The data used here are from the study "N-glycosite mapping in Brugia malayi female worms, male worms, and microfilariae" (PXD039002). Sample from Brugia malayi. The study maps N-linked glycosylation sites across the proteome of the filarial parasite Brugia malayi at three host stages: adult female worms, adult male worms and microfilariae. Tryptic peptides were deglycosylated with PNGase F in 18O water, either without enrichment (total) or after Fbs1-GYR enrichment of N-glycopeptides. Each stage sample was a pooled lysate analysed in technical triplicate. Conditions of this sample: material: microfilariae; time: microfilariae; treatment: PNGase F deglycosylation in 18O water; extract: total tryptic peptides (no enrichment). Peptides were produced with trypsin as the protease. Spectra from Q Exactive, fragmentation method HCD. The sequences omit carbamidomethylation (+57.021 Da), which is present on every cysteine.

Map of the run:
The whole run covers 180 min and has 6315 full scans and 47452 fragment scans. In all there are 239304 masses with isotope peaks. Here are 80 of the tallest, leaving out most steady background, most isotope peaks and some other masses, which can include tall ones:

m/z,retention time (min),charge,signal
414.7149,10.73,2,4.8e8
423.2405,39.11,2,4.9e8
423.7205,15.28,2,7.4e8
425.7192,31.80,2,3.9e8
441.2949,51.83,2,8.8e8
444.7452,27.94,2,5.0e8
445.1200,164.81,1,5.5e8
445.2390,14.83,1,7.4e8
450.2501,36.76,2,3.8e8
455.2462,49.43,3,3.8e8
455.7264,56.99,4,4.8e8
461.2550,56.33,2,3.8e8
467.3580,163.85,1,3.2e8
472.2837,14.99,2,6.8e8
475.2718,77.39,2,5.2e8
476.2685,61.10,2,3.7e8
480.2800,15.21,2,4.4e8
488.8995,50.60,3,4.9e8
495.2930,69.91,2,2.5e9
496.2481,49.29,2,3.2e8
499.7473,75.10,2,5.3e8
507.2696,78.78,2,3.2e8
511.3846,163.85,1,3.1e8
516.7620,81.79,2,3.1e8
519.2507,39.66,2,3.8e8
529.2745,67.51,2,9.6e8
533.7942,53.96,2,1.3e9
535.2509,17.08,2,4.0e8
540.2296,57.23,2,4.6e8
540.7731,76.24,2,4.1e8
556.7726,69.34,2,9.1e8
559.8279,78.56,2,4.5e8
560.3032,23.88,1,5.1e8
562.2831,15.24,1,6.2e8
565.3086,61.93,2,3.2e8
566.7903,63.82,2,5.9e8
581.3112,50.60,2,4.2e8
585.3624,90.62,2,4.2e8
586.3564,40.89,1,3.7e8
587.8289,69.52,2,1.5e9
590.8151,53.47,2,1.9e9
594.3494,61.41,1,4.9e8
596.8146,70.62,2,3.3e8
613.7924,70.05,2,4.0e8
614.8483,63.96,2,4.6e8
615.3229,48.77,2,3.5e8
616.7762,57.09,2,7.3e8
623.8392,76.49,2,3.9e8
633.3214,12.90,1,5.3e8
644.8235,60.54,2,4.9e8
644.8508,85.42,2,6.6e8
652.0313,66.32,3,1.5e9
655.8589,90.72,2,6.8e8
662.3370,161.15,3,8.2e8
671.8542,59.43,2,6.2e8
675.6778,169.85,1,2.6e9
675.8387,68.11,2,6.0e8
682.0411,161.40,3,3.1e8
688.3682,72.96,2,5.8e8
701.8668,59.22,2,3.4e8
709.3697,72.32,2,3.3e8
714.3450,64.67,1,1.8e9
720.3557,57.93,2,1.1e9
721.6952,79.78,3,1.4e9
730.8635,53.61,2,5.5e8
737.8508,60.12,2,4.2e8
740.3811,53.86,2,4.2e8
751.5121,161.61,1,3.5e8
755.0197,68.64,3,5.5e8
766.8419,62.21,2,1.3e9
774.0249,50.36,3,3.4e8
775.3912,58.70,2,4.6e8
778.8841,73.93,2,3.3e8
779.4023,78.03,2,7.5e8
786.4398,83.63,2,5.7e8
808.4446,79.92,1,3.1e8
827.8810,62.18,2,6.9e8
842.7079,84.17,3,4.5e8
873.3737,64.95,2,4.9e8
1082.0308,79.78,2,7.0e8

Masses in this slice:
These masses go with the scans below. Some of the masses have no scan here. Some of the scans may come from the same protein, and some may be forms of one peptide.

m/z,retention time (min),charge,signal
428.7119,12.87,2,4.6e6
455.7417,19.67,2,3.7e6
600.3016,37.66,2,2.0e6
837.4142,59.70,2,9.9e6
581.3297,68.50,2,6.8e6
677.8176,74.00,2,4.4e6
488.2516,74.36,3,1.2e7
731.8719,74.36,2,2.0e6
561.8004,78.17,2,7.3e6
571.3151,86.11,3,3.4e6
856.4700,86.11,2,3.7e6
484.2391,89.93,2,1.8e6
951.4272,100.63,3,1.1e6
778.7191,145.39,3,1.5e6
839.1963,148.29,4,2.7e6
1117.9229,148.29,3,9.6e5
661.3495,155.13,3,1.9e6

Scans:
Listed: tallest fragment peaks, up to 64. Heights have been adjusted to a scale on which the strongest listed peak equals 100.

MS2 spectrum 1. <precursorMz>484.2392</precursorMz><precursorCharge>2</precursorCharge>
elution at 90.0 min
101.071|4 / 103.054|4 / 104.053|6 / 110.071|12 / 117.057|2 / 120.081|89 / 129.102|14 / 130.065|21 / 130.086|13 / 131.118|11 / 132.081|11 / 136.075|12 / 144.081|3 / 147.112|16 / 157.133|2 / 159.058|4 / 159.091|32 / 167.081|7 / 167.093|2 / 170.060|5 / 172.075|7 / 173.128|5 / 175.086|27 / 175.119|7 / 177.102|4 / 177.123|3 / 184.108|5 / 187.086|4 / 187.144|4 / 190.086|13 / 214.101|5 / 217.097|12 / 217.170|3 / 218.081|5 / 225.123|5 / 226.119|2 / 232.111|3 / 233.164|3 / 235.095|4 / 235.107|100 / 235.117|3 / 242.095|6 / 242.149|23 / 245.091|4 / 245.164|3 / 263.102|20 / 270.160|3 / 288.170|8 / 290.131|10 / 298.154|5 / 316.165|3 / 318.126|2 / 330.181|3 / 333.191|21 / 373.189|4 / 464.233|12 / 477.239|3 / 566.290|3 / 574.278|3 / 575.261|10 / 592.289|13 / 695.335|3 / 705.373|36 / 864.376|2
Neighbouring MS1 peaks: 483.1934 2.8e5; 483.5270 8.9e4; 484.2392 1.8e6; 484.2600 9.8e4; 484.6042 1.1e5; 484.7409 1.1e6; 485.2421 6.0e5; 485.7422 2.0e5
Top hit: DFLQMWK
Posterior probability: 0.98
Alternatives: nothing close
Ion assignments: 147.112 = y1; 333.191 = y2; 464.233 = y3; 592.289 = y4; 705.373 = y5; 263.102 = b2; 129.102 = y1-H2O; 130.086 = y1-NH3; 316.165 = y2-NH3; 574.278 = y4-H2O; 575.261 = y4-NH3; 245.091 = b2-H2O; 235.107 = a2; 242.149 = int(LQ); 290.131 = int(MW-CO); 318.126 = int(MW); 373.189 = int(LQM); 101.071 = imm. Q; 104.053 = imm. M; 120.081 = imm. F; 159.091 = imm. W

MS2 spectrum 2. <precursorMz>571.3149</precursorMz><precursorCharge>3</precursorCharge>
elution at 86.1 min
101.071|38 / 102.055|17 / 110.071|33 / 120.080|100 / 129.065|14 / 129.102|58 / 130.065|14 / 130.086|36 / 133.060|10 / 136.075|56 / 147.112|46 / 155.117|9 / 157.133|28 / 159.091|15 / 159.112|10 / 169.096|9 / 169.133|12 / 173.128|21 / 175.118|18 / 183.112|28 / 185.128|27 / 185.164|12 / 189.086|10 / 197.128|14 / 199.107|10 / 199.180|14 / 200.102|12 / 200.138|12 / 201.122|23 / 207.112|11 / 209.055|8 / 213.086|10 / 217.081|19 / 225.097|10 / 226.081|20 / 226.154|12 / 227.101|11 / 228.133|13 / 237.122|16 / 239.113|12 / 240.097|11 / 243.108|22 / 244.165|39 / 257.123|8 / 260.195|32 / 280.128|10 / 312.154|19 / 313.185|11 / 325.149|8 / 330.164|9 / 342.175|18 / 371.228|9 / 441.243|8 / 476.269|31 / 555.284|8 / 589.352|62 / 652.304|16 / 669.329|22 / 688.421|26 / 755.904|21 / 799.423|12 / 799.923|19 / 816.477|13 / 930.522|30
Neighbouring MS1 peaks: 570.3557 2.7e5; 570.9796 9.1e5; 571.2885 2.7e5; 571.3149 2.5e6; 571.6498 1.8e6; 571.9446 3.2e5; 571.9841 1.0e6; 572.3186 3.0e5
Top hit: LAQQNNINQVLSELK
Posterior probability: 0.99
Alternatives: nothing close
Ion assignments: 147.112 = y1; 260.195 = y2; 476.269 = y4; 589.352 = y5; 688.421 = y6; 816.477 = y7; 930.522 = y8; 799.923 = y14²⁺; 185.128 = b2; 313.185 = b3; 441.243 = b4; 555.284 = b5; 669.329 = b6; 129.102 = y1-H2O; 130.086 = y1-NH3; 371.228 = y3-H2O; 652.304 = b6-NH3; 157.133 = a2; 312.154 = int(LSE-H2O); 330.164 = int(LSE); 342.175 = int(NNI); 101.071 = imm. Q; 102.055 = imm. E

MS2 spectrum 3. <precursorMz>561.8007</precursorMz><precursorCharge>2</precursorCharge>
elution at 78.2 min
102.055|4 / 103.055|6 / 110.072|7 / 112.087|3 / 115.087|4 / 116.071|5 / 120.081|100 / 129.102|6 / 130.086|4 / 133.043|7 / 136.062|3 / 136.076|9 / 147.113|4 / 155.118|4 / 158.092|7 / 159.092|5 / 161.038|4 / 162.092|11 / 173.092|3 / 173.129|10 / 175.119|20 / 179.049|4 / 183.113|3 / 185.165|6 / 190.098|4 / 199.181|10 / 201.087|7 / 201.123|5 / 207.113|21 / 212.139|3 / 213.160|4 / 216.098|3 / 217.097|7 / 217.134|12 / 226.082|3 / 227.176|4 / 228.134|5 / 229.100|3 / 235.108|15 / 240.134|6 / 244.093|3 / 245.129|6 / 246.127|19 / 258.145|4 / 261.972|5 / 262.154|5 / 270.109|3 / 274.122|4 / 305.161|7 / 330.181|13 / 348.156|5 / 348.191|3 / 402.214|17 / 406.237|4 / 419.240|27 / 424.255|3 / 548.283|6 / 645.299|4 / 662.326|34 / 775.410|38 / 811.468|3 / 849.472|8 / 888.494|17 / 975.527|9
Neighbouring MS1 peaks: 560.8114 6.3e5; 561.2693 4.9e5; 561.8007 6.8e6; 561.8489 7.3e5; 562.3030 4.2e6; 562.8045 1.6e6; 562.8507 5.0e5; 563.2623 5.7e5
Top hit: FSIINEPFR
Posterior probability: 0.99
Alternatives: nothing close
Ion assignments: 175.119 = y1; 419.240 = y3; 548.283 = y4; 662.326 = y5; 775.410 = y6; 888.494 = y7; 975.527 = y8; 235.108 = b2; 348.191 = b3; 158.092 = y1-NH3; 305.161 = y2-NH3; 402.214 = y3-NH3; 645.299 = y5-NH3; 217.097 = b2-H2O; 330.181 = b3-H2O; 207.113 = a2; 173.129 = int(SI-CO); 183.113 = int(SI-H2O); 199.181 = int(II-CO); 201.123 = int(SI); 216.098 = int(NE-CO); 217.134 = int(PF-CO); 226.082 = int(NE-H2O); 227.176 = int(II); 228.134 = int(IN); 244.093 = int(NE); 245.129 = int(PF); 102.055 = imm. E; 112.087 = imm. R-NH3; 120.081 = imm. F

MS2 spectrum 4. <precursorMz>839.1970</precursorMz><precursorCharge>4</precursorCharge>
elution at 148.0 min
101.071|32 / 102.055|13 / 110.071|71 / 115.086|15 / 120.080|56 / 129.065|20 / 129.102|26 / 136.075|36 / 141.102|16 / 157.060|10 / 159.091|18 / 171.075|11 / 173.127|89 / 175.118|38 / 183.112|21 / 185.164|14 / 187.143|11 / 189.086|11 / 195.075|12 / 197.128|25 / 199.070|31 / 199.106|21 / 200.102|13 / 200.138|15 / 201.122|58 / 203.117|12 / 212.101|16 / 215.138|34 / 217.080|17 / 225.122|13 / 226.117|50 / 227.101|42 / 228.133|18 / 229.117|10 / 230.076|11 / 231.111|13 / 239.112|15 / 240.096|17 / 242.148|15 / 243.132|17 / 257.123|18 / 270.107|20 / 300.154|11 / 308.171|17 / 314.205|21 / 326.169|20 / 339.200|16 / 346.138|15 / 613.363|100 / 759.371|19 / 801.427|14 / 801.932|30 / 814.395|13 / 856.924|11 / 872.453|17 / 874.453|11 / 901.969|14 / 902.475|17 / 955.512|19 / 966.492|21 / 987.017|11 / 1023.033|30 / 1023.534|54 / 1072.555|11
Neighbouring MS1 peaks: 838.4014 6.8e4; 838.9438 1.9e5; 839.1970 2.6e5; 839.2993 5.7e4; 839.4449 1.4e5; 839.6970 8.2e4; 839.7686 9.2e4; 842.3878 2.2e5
Top hit: SLIADNPQIQQVIESNPELGHLLNDPEVIR as its M+2 isotope
Posterior probability: 0.90
Alternatives: nothing close
Ion assignments: 175.118 = y1; 613.363 = y5; 955.512 = y8; 801.427 = y14²⁺; 901.969 = y16²⁺; 966.492 = y17²⁺; 1023.033 = y18²⁺; 1072.555 = y19²⁺; 201.122 = b2; 314.205 = b3; 183.112 = b2-H2O; 173.127 = a2; 300.154 = int(IAD); 308.171 = int(LGH); 326.169 = int(PEV); 339.200 = int(PQI); 101.071 = imm. Q; 102.055 = imm. E; 110.071 = imm. H; 801.932 = y14²⁺ iso1; 902.475 = y16²⁺ iso1; 1023.534 = y18²⁺ iso1

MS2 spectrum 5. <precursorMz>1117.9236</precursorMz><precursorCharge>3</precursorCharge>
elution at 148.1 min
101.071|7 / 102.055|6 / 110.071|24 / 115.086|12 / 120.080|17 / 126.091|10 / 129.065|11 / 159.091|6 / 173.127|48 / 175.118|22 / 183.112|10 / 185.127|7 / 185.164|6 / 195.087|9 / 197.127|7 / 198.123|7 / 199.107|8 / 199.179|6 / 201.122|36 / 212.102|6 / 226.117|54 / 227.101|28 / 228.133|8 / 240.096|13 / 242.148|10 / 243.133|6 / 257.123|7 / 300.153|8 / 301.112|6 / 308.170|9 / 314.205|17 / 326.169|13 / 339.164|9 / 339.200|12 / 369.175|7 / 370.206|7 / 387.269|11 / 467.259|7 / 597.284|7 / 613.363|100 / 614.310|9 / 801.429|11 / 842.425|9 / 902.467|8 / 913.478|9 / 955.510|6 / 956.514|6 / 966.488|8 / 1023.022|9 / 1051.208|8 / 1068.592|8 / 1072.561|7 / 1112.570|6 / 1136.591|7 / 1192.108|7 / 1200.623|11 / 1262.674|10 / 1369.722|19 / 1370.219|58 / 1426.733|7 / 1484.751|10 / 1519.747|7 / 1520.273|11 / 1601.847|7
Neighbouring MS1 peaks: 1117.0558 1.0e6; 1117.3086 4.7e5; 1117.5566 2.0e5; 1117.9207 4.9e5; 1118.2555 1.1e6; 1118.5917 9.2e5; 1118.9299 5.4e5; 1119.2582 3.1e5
Top hit: SLIADNPQIQQVIESNPELGHLLNDPEVIR
Posterior probability: 0.99
Alternatives: nothing close
Ion assignments: 175.118 = y1; 387.269 = y3; 613.363 = y5; 842.425 = y7; 955.510 = y8; 1068.592 = y9; 1262.674 = y11; 1601.847 = y14; 801.429 = y14²⁺; 966.488 = y17²⁺; 1023.022 = y18²⁺; 1072.561 = y19²⁺; 1136.591 = y20²⁺; 1200.623 = y21²⁺; 1369.722 = y24²⁺; 1426.733 = y25²⁺; 1051.208 = y28³⁺; 201.122 = b2; 314.205 = b3; 614.310 = b6; 1192.108 = y21-NH3²⁺; 183.112 = b2-H2O; 597.284 = b6-NH3; 173.127 = a2; 185.127 = int(IA); 195.087 = int(GH); 198.123 = int(PQ-CO); 199.107 = int(PE-CO); 212.102 = int(NP); 226.117 = int(PQ); 227.101 = int(PE); 228.133 = int(QV); 242.148 = int(QI); 243.133 = int(IE); 257.123 = int(QQ); 300.153 = int(IAD); 301.112 = int(ADN); 308.170 = int(LGH); 326.169 = int(PEV); 339.200 = int(PQI); 370.206 = int(QIQ); 467.259 = int(PQIQ); 101.071 = imm. Q; 102.055 = imm. E; 110.071 = imm. H; 956.514 = y8 iso1; 1370.219 = y24²⁺ iso1

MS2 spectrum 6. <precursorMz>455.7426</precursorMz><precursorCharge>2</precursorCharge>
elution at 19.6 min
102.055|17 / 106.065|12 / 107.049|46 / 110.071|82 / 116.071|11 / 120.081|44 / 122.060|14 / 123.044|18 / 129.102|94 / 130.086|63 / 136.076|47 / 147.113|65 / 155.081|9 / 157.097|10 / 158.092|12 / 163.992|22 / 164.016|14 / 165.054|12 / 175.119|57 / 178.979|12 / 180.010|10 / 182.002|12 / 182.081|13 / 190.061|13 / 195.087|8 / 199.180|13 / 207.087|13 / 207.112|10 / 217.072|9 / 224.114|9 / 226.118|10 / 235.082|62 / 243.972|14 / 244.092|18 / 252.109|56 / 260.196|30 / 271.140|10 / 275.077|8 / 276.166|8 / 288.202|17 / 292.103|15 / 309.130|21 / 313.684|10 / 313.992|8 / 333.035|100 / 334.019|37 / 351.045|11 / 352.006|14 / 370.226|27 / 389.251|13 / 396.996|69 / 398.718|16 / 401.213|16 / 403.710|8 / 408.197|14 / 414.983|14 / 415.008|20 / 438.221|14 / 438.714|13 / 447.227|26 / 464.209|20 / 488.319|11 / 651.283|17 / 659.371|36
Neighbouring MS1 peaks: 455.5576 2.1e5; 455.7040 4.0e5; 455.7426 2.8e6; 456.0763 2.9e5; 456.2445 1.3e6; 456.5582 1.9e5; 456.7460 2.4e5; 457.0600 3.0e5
Top hit: NHGVNELK
Posterior probability: 0.99
Alternatives: nothing close
Ion assignments: 147.113 = y1; 260.196 = y2; 659.371 = y6; 398.718 = y7²⁺; 252.109 = b2; 309.130 = b3; 408.197 = b4; 651.283 = b6; 129.102 = y1-H2O; 130.086 = y1-NH3; 235.082 = b2-NH3; 292.103 = b3-NH3; 224.114 = a2; 447.227 = parent-NH3²⁺; 271.140 = int(GVN); 102.055 = imm. E; 110.071 = imm. H

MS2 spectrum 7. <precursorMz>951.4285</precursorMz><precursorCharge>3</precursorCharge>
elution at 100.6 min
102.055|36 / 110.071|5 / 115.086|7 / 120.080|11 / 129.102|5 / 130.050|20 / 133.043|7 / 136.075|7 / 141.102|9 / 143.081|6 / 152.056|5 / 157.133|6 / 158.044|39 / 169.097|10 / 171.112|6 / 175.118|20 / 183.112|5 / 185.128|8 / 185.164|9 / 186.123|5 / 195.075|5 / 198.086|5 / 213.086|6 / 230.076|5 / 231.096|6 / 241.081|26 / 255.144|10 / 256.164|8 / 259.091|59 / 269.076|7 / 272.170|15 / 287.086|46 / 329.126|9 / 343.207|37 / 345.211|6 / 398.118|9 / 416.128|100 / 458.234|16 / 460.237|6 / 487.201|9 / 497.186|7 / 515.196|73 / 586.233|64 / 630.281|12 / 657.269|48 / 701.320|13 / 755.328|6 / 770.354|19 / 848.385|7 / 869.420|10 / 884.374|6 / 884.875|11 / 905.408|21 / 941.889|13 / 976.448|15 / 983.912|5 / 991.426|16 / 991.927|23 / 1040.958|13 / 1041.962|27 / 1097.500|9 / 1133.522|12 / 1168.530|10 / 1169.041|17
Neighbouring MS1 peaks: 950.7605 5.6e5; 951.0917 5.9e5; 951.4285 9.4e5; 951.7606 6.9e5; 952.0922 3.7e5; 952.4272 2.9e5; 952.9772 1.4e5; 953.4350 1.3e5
Top hit: unassigned

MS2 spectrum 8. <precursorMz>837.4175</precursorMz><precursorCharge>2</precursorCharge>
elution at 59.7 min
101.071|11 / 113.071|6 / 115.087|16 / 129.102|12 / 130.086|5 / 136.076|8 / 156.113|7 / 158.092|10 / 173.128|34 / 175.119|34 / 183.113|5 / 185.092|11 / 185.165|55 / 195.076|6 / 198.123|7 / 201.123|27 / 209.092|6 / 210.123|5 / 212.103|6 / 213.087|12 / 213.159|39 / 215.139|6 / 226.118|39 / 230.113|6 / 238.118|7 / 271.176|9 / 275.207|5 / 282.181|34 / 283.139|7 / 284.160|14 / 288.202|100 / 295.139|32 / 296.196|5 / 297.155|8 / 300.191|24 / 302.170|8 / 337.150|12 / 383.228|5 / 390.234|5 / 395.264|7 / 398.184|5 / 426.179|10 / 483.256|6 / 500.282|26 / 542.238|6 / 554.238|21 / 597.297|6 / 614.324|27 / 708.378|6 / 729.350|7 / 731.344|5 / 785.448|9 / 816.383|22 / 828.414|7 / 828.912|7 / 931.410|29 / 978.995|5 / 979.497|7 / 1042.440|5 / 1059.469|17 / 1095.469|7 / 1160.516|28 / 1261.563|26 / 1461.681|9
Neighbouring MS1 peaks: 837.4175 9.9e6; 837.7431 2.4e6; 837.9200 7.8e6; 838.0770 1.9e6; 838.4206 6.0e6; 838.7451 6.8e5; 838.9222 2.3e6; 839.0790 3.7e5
Top hit: VLSLTTQDSDNPDLR
Posterior probability: 0.99
Alternatives: nothing close
Ion assignments: 175.119 = y1; 288.202 = y2; 500.282 = y4; 614.324 = y5; 729.350 = y6; 816.383 = y7; 931.410 = y8; 1059.469 = y9; 1160.516 = y10; 1261.563 = y11; 1461.681 = y13; 731.344 = y13²⁺; 213.159 = b2; 300.191 = b3; 158.092 = y1-NH3; 271.176 = y2-NH3; 483.256 = y4-NH3; 597.297 = y5-NH3; 1042.440 = y9-NH3; 282.181 = b3-H2O; 395.264 = b4-H2O; 185.165 = a2; 828.414 = parent-H2O²⁺; 828.912 = parent-NH3²⁺; 173.128 = int(LS-CO); 183.113 = int(LS-H2O); 185.092 = int(PD-CO); 201.123 = int(LS); 212.103 = int(NP); 213.087 = int(PD); 215.139 = int(LT); 230.113 = int(TQ); 284.160 = int(SLT-H2O); 302.170 = int(SLT); 101.071 = imm. Q

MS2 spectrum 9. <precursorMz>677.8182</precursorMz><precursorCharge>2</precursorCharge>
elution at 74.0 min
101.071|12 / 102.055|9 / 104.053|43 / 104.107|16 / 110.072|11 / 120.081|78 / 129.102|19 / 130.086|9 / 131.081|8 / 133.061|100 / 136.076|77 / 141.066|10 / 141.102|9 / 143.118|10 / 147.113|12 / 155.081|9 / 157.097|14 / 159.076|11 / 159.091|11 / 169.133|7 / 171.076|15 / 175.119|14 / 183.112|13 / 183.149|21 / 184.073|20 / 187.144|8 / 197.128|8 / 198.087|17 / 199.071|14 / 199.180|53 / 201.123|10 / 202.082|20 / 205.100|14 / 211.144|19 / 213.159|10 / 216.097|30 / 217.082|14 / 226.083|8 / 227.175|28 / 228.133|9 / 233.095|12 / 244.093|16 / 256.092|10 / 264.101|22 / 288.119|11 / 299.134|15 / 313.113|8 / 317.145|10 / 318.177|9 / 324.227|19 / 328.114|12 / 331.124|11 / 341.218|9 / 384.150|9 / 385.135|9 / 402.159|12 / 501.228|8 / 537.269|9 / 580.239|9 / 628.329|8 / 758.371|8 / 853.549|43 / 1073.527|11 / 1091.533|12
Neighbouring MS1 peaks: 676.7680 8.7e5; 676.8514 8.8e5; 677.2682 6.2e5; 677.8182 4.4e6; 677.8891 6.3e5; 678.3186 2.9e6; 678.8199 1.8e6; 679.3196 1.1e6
Top hit: LLNSEAFTNTMN
Posterior probability: 0.99
Alternatives: nothing close
Ion assignments: 133.061 = y1; 264.101 = y2; 580.239 = y5; 227.175 = b2; 341.218 = b3; 628.329 = b6; 1091.533 = b10; 758.371 = b7-NH3; 1073.527 = b10-H2O; 199.180 = a2; 288.119 = int(SEA); 299.134 = int(TNT-H2O); 313.113 = int(NSE-H2O); 317.145 = int(TNT); 331.124 = int(NSE); 402.159 = int(NSEA); 102.055 = imm. E; 104.053 = imm. M; 120.081 = imm. F

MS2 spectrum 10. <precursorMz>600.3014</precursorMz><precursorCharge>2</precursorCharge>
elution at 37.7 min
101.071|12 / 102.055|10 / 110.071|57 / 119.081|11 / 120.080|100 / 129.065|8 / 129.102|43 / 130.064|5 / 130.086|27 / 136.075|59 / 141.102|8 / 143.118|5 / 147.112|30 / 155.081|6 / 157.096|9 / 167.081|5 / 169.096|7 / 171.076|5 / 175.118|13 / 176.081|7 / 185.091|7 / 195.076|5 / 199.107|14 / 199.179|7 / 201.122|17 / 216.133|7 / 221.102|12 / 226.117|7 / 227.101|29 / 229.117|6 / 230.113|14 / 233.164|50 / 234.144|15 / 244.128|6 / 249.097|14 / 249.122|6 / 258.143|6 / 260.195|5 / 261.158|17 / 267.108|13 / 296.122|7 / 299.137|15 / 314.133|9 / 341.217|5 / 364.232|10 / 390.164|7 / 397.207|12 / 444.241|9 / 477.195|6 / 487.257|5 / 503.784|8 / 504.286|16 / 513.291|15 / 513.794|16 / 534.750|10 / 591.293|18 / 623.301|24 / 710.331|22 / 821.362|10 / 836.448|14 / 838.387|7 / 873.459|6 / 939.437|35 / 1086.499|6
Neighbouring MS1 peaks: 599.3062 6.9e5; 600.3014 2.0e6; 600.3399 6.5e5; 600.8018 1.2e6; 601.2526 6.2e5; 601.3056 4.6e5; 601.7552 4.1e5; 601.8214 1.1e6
Top hit: IFTQSPEYSK
Posterior probability: 0.99
Alternatives: nothing close
Ion assignments: 147.112 = y1; 234.144 = y2; 397.207 = y3; 623.301 = y5; 710.331 = y6; 838.387 = y7; 939.437 = y8; 1086.499 = y9; 261.158 = b2; 129.102 = y1-H2O; 130.086 = y1-NH3; 216.133 = y2-H2O; 821.362 = y7-NH3; 534.750 = y9-H2O²⁺; 233.164 = a2; 591.293 = parent-H2O²⁺; 157.096 = int(SP-CO); 167.081 = int(SP-H2O); 185.091 = int(SP); 199.107 = int(PE-CO); 227.101 = int(PE); 230.113 = int(TQ); 249.122 = int(FT); 296.122 = int(SPE-H2O); 314.133 = int(SPE); 390.164 = int(PEY); 477.195 = int(SPEY); 101.071 = imm. Q; 102.055 = imm. E; 120.080 = imm. F; 136.075 = imm. Y

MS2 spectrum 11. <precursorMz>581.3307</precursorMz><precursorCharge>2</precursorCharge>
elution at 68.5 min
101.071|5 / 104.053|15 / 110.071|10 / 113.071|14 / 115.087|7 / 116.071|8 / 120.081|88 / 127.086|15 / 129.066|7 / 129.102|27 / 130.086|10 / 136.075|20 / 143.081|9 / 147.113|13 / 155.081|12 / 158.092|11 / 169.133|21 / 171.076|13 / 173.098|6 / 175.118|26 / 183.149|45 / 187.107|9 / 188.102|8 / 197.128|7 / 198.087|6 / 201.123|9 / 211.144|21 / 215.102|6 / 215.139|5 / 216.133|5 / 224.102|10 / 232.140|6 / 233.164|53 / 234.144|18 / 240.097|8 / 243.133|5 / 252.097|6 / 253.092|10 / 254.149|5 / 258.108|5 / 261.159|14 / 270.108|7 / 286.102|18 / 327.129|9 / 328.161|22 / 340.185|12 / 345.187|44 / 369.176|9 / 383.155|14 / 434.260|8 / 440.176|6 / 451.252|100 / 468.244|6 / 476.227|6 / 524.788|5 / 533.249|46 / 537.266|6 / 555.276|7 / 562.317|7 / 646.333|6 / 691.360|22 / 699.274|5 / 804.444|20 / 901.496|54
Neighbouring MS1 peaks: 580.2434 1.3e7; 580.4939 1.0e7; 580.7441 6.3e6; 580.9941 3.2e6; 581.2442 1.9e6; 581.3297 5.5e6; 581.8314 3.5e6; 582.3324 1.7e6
Top hit: LFPLEQSISK
Posterior probability: 0.99
Alternatives: nothing close
Ion assignments: 147.113 = y1; 234.144 = y2; 434.260 = y4; 562.317 = y5; 691.360 = y6; 804.444 = y7; 901.496 = y8; 451.252 = y8²⁺; 524.788 = y9²⁺; 261.159 = b2; 129.102 = y1-H2O; 130.086 = y1-NH3; 216.133 = y2-H2O; 233.164 = a2; 183.149 = int(PL-CO); 201.123 = int(SI); 211.144 = int(PL); 215.139 = int(LE-CO); 240.097 = int(EQ-H2O); 243.133 = int(LE); 258.108 = int(EQ); 340.185 = int(PLE); 468.244 = int(PLEQ); 555.276 = int(PLEQS); 101.071 = imm. Q; 120.081 = imm. F

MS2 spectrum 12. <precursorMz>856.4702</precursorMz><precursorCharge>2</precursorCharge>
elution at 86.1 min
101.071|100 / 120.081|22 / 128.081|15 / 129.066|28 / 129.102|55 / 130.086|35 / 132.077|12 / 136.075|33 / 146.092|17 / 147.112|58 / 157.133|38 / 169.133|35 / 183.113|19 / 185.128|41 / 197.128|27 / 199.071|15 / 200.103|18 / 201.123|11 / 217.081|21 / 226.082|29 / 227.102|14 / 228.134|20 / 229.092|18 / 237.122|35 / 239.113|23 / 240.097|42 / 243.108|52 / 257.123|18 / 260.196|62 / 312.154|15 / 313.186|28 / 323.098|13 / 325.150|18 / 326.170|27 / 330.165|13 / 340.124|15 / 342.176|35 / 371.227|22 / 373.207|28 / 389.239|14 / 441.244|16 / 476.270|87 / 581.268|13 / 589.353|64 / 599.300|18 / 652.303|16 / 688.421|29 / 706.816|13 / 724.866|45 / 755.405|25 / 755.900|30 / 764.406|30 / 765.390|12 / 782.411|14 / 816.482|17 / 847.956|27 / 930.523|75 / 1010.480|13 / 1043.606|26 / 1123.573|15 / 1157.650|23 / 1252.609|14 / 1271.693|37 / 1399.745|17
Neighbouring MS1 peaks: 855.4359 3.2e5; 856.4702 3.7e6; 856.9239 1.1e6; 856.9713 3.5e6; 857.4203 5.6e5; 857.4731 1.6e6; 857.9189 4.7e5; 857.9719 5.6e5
Same neutral mass as scan 2, in a different charge state and at about the same time. The peaks in common include scan 2's b4, y1, y2, y4, y5, y6, y7 and y8.
Top hit: LAQQNNINQVLSELK
Posterior probability: 0.99
Alternatives: nothing close
Ion assignments: 147.112 = y1; 260.196 = y2; 389.239 = y3; 476.270 = y4; 589.353 = y5; 688.421 = y6; 816.482 = y7; 930.523 = y8; 1043.606 = y9; 1157.650 = y10; 1271.693 = y11; 1399.745 = y12; 764.406 = y13²⁺; 185.128 = b2; 313.186 = b3; 441.244 = b4; 782.411 = b7; 1123.573 = b10; 129.102 = y1-H2O; 130.086 = y1-NH3; 371.227 = y3-H2O; 755.405 = y13-H2O²⁺; 755.900 = y13-NH3²⁺; 652.303 = b6-NH3; 765.390 = b7-NH3; 157.133 = a2; 847.956 = parent-NH3²⁺; 183.113 = int(LS-H2O); 199.071 = int(SE-H2O); 200.103 = int(AQ); 201.123 = int(LS); 217.081 = int(SE); 228.134 = int(NI); 229.092 = int(NN); 243.108 = int(QN); 257.123 = int(QQ); 312.154 = int(LSE-H2O); 330.165 = int(LSE); 342.176 = int(NNI); 101.071 = imm. Q

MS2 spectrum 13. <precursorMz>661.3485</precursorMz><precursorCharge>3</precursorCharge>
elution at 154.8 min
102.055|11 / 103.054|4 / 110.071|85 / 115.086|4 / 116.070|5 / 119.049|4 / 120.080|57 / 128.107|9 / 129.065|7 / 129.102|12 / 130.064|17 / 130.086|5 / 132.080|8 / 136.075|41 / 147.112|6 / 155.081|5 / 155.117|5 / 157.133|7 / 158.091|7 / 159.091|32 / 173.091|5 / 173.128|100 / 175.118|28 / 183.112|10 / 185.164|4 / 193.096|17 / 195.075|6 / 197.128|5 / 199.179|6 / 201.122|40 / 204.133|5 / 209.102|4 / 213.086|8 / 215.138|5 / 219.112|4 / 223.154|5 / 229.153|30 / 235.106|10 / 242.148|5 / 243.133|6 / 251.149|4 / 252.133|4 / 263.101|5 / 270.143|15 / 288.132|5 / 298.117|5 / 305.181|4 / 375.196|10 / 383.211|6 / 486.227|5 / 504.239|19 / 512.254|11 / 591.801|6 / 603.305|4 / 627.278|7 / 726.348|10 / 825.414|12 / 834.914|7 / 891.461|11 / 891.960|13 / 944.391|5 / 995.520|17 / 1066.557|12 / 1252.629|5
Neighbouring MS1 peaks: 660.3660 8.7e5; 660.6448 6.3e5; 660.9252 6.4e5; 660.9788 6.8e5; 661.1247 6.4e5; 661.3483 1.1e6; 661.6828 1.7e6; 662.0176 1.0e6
Top hit: SILSSIEWAGLVVDEAHR
Posterior probability: 0.99
Alternatives: nothing close
Ion assignments: 175.118 = y1; 383.211 = y3; 512.254 = y4; 627.278 = y5; 726.348 = y6; 825.414 = y7; 995.520 = y9; 1066.557 = y10; 1252.629 = y11; 834.914 = y15²⁺; 891.461 = y16²⁺; 201.122 = b2; 158.091 = y1-NH3; 183.112 = b2-H2O; 173.128 = a2; 129.065 = int(AG); 209.102 = int(AH); 215.138 = int(IE-CO); 242.148 = int(AGL); 243.133 = int(IE); 102.055 = imm. E; 110.071 = imm. H; 159.091 = imm. W; 891.960 = y16²⁺ iso1

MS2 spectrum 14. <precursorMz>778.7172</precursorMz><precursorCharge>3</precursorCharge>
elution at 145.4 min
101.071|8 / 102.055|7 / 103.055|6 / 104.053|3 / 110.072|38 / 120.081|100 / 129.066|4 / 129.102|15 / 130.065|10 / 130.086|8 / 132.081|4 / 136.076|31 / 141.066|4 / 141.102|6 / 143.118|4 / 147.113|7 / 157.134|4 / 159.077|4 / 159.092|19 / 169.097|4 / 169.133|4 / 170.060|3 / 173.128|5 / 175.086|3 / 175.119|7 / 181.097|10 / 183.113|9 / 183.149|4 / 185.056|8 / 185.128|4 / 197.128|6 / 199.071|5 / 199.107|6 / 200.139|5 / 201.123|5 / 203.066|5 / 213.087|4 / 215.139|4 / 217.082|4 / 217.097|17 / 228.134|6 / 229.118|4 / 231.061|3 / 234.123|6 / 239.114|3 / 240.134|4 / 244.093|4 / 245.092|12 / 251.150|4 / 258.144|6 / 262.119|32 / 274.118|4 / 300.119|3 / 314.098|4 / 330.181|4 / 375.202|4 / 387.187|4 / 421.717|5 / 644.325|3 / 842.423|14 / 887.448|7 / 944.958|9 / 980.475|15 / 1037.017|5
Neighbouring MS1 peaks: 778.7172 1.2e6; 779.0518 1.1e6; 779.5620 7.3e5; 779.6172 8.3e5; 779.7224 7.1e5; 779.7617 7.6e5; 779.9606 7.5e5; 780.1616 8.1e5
Top hit: FNIADGGFTELHTLWLNEEK
Posterior probability: 0.90
Alternatives: nothing close
Ion assignments: 147.113 = y1; 887.448 = y15²⁺; 944.958 = y16²⁺; 980.475 = y17²⁺; 1037.017 = y18²⁺; 262.119 = b2; 375.202 = b3; 129.102 = y1-H2O; 130.086 = y1-NH3; 258.144 = y2-H2O; 387.187 = y3-H2O; 245.092 = b2-NH3; 234.123 = a2; 157.134 = int(IA-CO); 185.128 = int(IA); 197.128 = int(TL-H2O); 200.139 = int(NI-CO); 215.139 = int(TL); 228.134 = int(NI); 239.114 = int(HT); 244.093 = int(NE); 251.150 = int(LH); 102.055 = imm. E; 110.072 = imm. H; 120.081 = imm. F; 159.092 = imm. W

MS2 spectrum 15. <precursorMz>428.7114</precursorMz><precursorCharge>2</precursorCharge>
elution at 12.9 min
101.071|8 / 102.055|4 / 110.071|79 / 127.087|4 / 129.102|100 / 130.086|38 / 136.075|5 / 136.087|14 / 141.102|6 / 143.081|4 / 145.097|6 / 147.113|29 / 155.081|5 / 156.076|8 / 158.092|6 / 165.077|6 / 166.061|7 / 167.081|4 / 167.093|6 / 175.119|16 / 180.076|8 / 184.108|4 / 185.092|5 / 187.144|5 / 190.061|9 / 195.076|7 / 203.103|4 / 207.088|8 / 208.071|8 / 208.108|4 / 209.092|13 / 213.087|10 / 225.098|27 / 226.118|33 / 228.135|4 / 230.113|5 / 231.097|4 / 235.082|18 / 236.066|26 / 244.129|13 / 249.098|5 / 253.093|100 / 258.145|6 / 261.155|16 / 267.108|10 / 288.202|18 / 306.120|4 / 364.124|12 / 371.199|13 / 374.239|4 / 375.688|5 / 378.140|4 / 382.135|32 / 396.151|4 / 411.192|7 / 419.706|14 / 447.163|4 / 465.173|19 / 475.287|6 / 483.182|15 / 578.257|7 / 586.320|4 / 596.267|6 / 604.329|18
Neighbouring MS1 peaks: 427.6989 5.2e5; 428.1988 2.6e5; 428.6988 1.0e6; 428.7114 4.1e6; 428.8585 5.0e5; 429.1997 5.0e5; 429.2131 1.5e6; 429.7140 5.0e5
Top hit: DHETLNK
Posterior probability: 0.99
Alternatives: nothing close
Ion assignments: 147.113 = y1; 261.155 = y2; 374.239 = y3; 475.287 = y4; 604.329 = y5; 371.199 = y6²⁺; 253.093 = b2; 382.135 = b3; 483.182 = b4; 596.267 = b5; 129.102 = y1-H2O; 130.086 = y1-NH3; 244.129 = y2-NH3; 586.320 = y5-H2O; 235.082 = b2-H2O; 364.124 = b3-H2O; 465.173 = b4-H2O; 578.257 = b5-H2O; 225.098 = a2; 419.706 = parent-H2O²⁺; 203.103 = int(ET-CO); 213.087 = int(ET-H2O); 228.135 = int(LN); 231.097 = int(ET); 249.098 = int(HE-H2O); 267.108 = int(HE); 102.055 = imm. E; 110.071 = imm. H

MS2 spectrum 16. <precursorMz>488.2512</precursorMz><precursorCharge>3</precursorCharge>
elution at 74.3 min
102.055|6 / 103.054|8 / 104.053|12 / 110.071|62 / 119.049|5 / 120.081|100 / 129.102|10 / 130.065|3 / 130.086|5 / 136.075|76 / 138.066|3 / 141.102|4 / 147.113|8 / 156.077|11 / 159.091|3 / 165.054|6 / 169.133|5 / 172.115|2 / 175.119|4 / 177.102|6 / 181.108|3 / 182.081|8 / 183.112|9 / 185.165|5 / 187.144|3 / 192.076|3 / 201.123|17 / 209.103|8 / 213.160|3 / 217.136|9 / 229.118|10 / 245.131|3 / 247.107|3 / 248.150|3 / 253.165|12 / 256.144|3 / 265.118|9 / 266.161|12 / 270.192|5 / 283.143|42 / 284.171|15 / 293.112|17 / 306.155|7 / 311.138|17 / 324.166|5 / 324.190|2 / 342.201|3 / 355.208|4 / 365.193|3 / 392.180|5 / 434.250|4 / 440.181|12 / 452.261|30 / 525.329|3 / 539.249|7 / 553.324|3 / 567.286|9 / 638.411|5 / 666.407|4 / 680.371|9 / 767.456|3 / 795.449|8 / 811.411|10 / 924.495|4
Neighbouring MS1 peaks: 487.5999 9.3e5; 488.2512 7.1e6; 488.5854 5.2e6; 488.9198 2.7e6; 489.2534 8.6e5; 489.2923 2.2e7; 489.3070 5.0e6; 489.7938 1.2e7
Top hit: FYEVIMIDPAHK
Posterior probability: 0.99
Alternatives: nothing close
Ion assignments: 147.113 = y1; 284.171 = y2; 355.208 = y3; 452.261 = y4; 567.286 = y5; 680.371 = y6; 811.411 = y7; 924.495 = y8; 311.138 = b2; 440.181 = b3; 539.249 = b4; 129.102 = y1-H2O; 130.086 = y1-NH3; 266.161 = y2-H2O; 434.250 = y4-H2O; 283.143 = a2; 181.108 = int(AH-CO); 185.165 = int(VI-CO); 201.123 = int(EV-CO); 209.103 = int(AH); 213.160 = int(VI); 217.136 = int(IM-CO); 229.118 = int(EV); 245.131 = int(IM); 265.118 = int(YE-CO); 293.112 = int(YE); 306.155 = int(PAH); 324.190 = int(EVI-H2O); 342.201 = int(EVI); 392.180 = int(YEV); 102.055 = imm. E; 104.053 = imm. M; 110.071 = imm. H; 120.081 = imm. F; 136.075 = imm. Y

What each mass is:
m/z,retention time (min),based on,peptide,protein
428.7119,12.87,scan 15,DHETLNK,Bm3389 (A0A1I9GCB2)
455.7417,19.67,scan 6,NHGVNELK,bma-rpl-15
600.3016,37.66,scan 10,IFTQSPEYSK,bma-nol-16
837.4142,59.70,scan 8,VLSLTTQDSDNPDLR,bma-apb-1
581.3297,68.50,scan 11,LFPLEQSISK,bma-nol-16
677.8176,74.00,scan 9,LLNSEAFTNTMN,Bm3389 (A0A1I9GCB2)
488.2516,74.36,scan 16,FYEVIMIDPAHK,bma-rpl-15
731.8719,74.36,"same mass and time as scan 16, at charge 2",FYEVIMIDPAHK,bma-rpl-15
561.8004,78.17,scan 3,FSIINEPFR,"Bm3633, isoform z (A0A1P6BYH3)"
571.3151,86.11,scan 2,LAQQNNINQVLSELK,bma-apb-1
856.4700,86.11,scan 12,LAQQNNINQVLSELK,bma-apb-1
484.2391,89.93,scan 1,DFLQMWK,bma-apb-1
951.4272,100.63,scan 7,unknown,-
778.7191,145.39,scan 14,FNIADGGFTELHTLWLNEEK,"Bm3633, isoform z (A0A1P6BYH3)"
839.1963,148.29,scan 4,SLIADNPQIQQVIESNPELGHLLNDPEVIR as its M+2 isotope,Bm3389 (A0A1I9GCB2)
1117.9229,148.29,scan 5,SLIADNPQIQQVIESNPELGHLLNDPEVIR,Bm3389 (A0A1I9GCB2)
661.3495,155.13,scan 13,SILSSIEWAGLVVDEAHR,"Bm3633, isoform z (A0A1P6BYH3)"

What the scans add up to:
- Scans 1, 2, 8 and 12: 3 peptides of AP complex subunit beta (bma-apb-1, A0A0H5RZJ7). These scans cover residues 342-356, 503-517 and 893-899 of its 995 residues.
- Scans 3, 13 and 14: 3 peptides of Bm3633, isoform z (Bm3633, A0A1P6BYH3). These scans cover residues 756-773, 1503-1522 and 1562-1570 of its 1846 residues.
- Scans 4, 5, 9 and 15: 3 peptides of Bm3389 (Bm3389, A0A1I9GCB2). These scans cover residues 64-70, 149-178 and 313-324 of its 886 residues.
- Scans 6 and 16: 2 peptides of Ribosomal protein L15 (bma-rpl-15, A0A0J9Y8G1). These scans cover residues 86-93 and 129-140 of its 204 residues.
- Scans 10 and 11: 2 peptides of Nucleolar protein 16 (bma-nol-16, A0A0J9XUX6). These scans cover residues 69-78 and 179-188 of its 197 residues.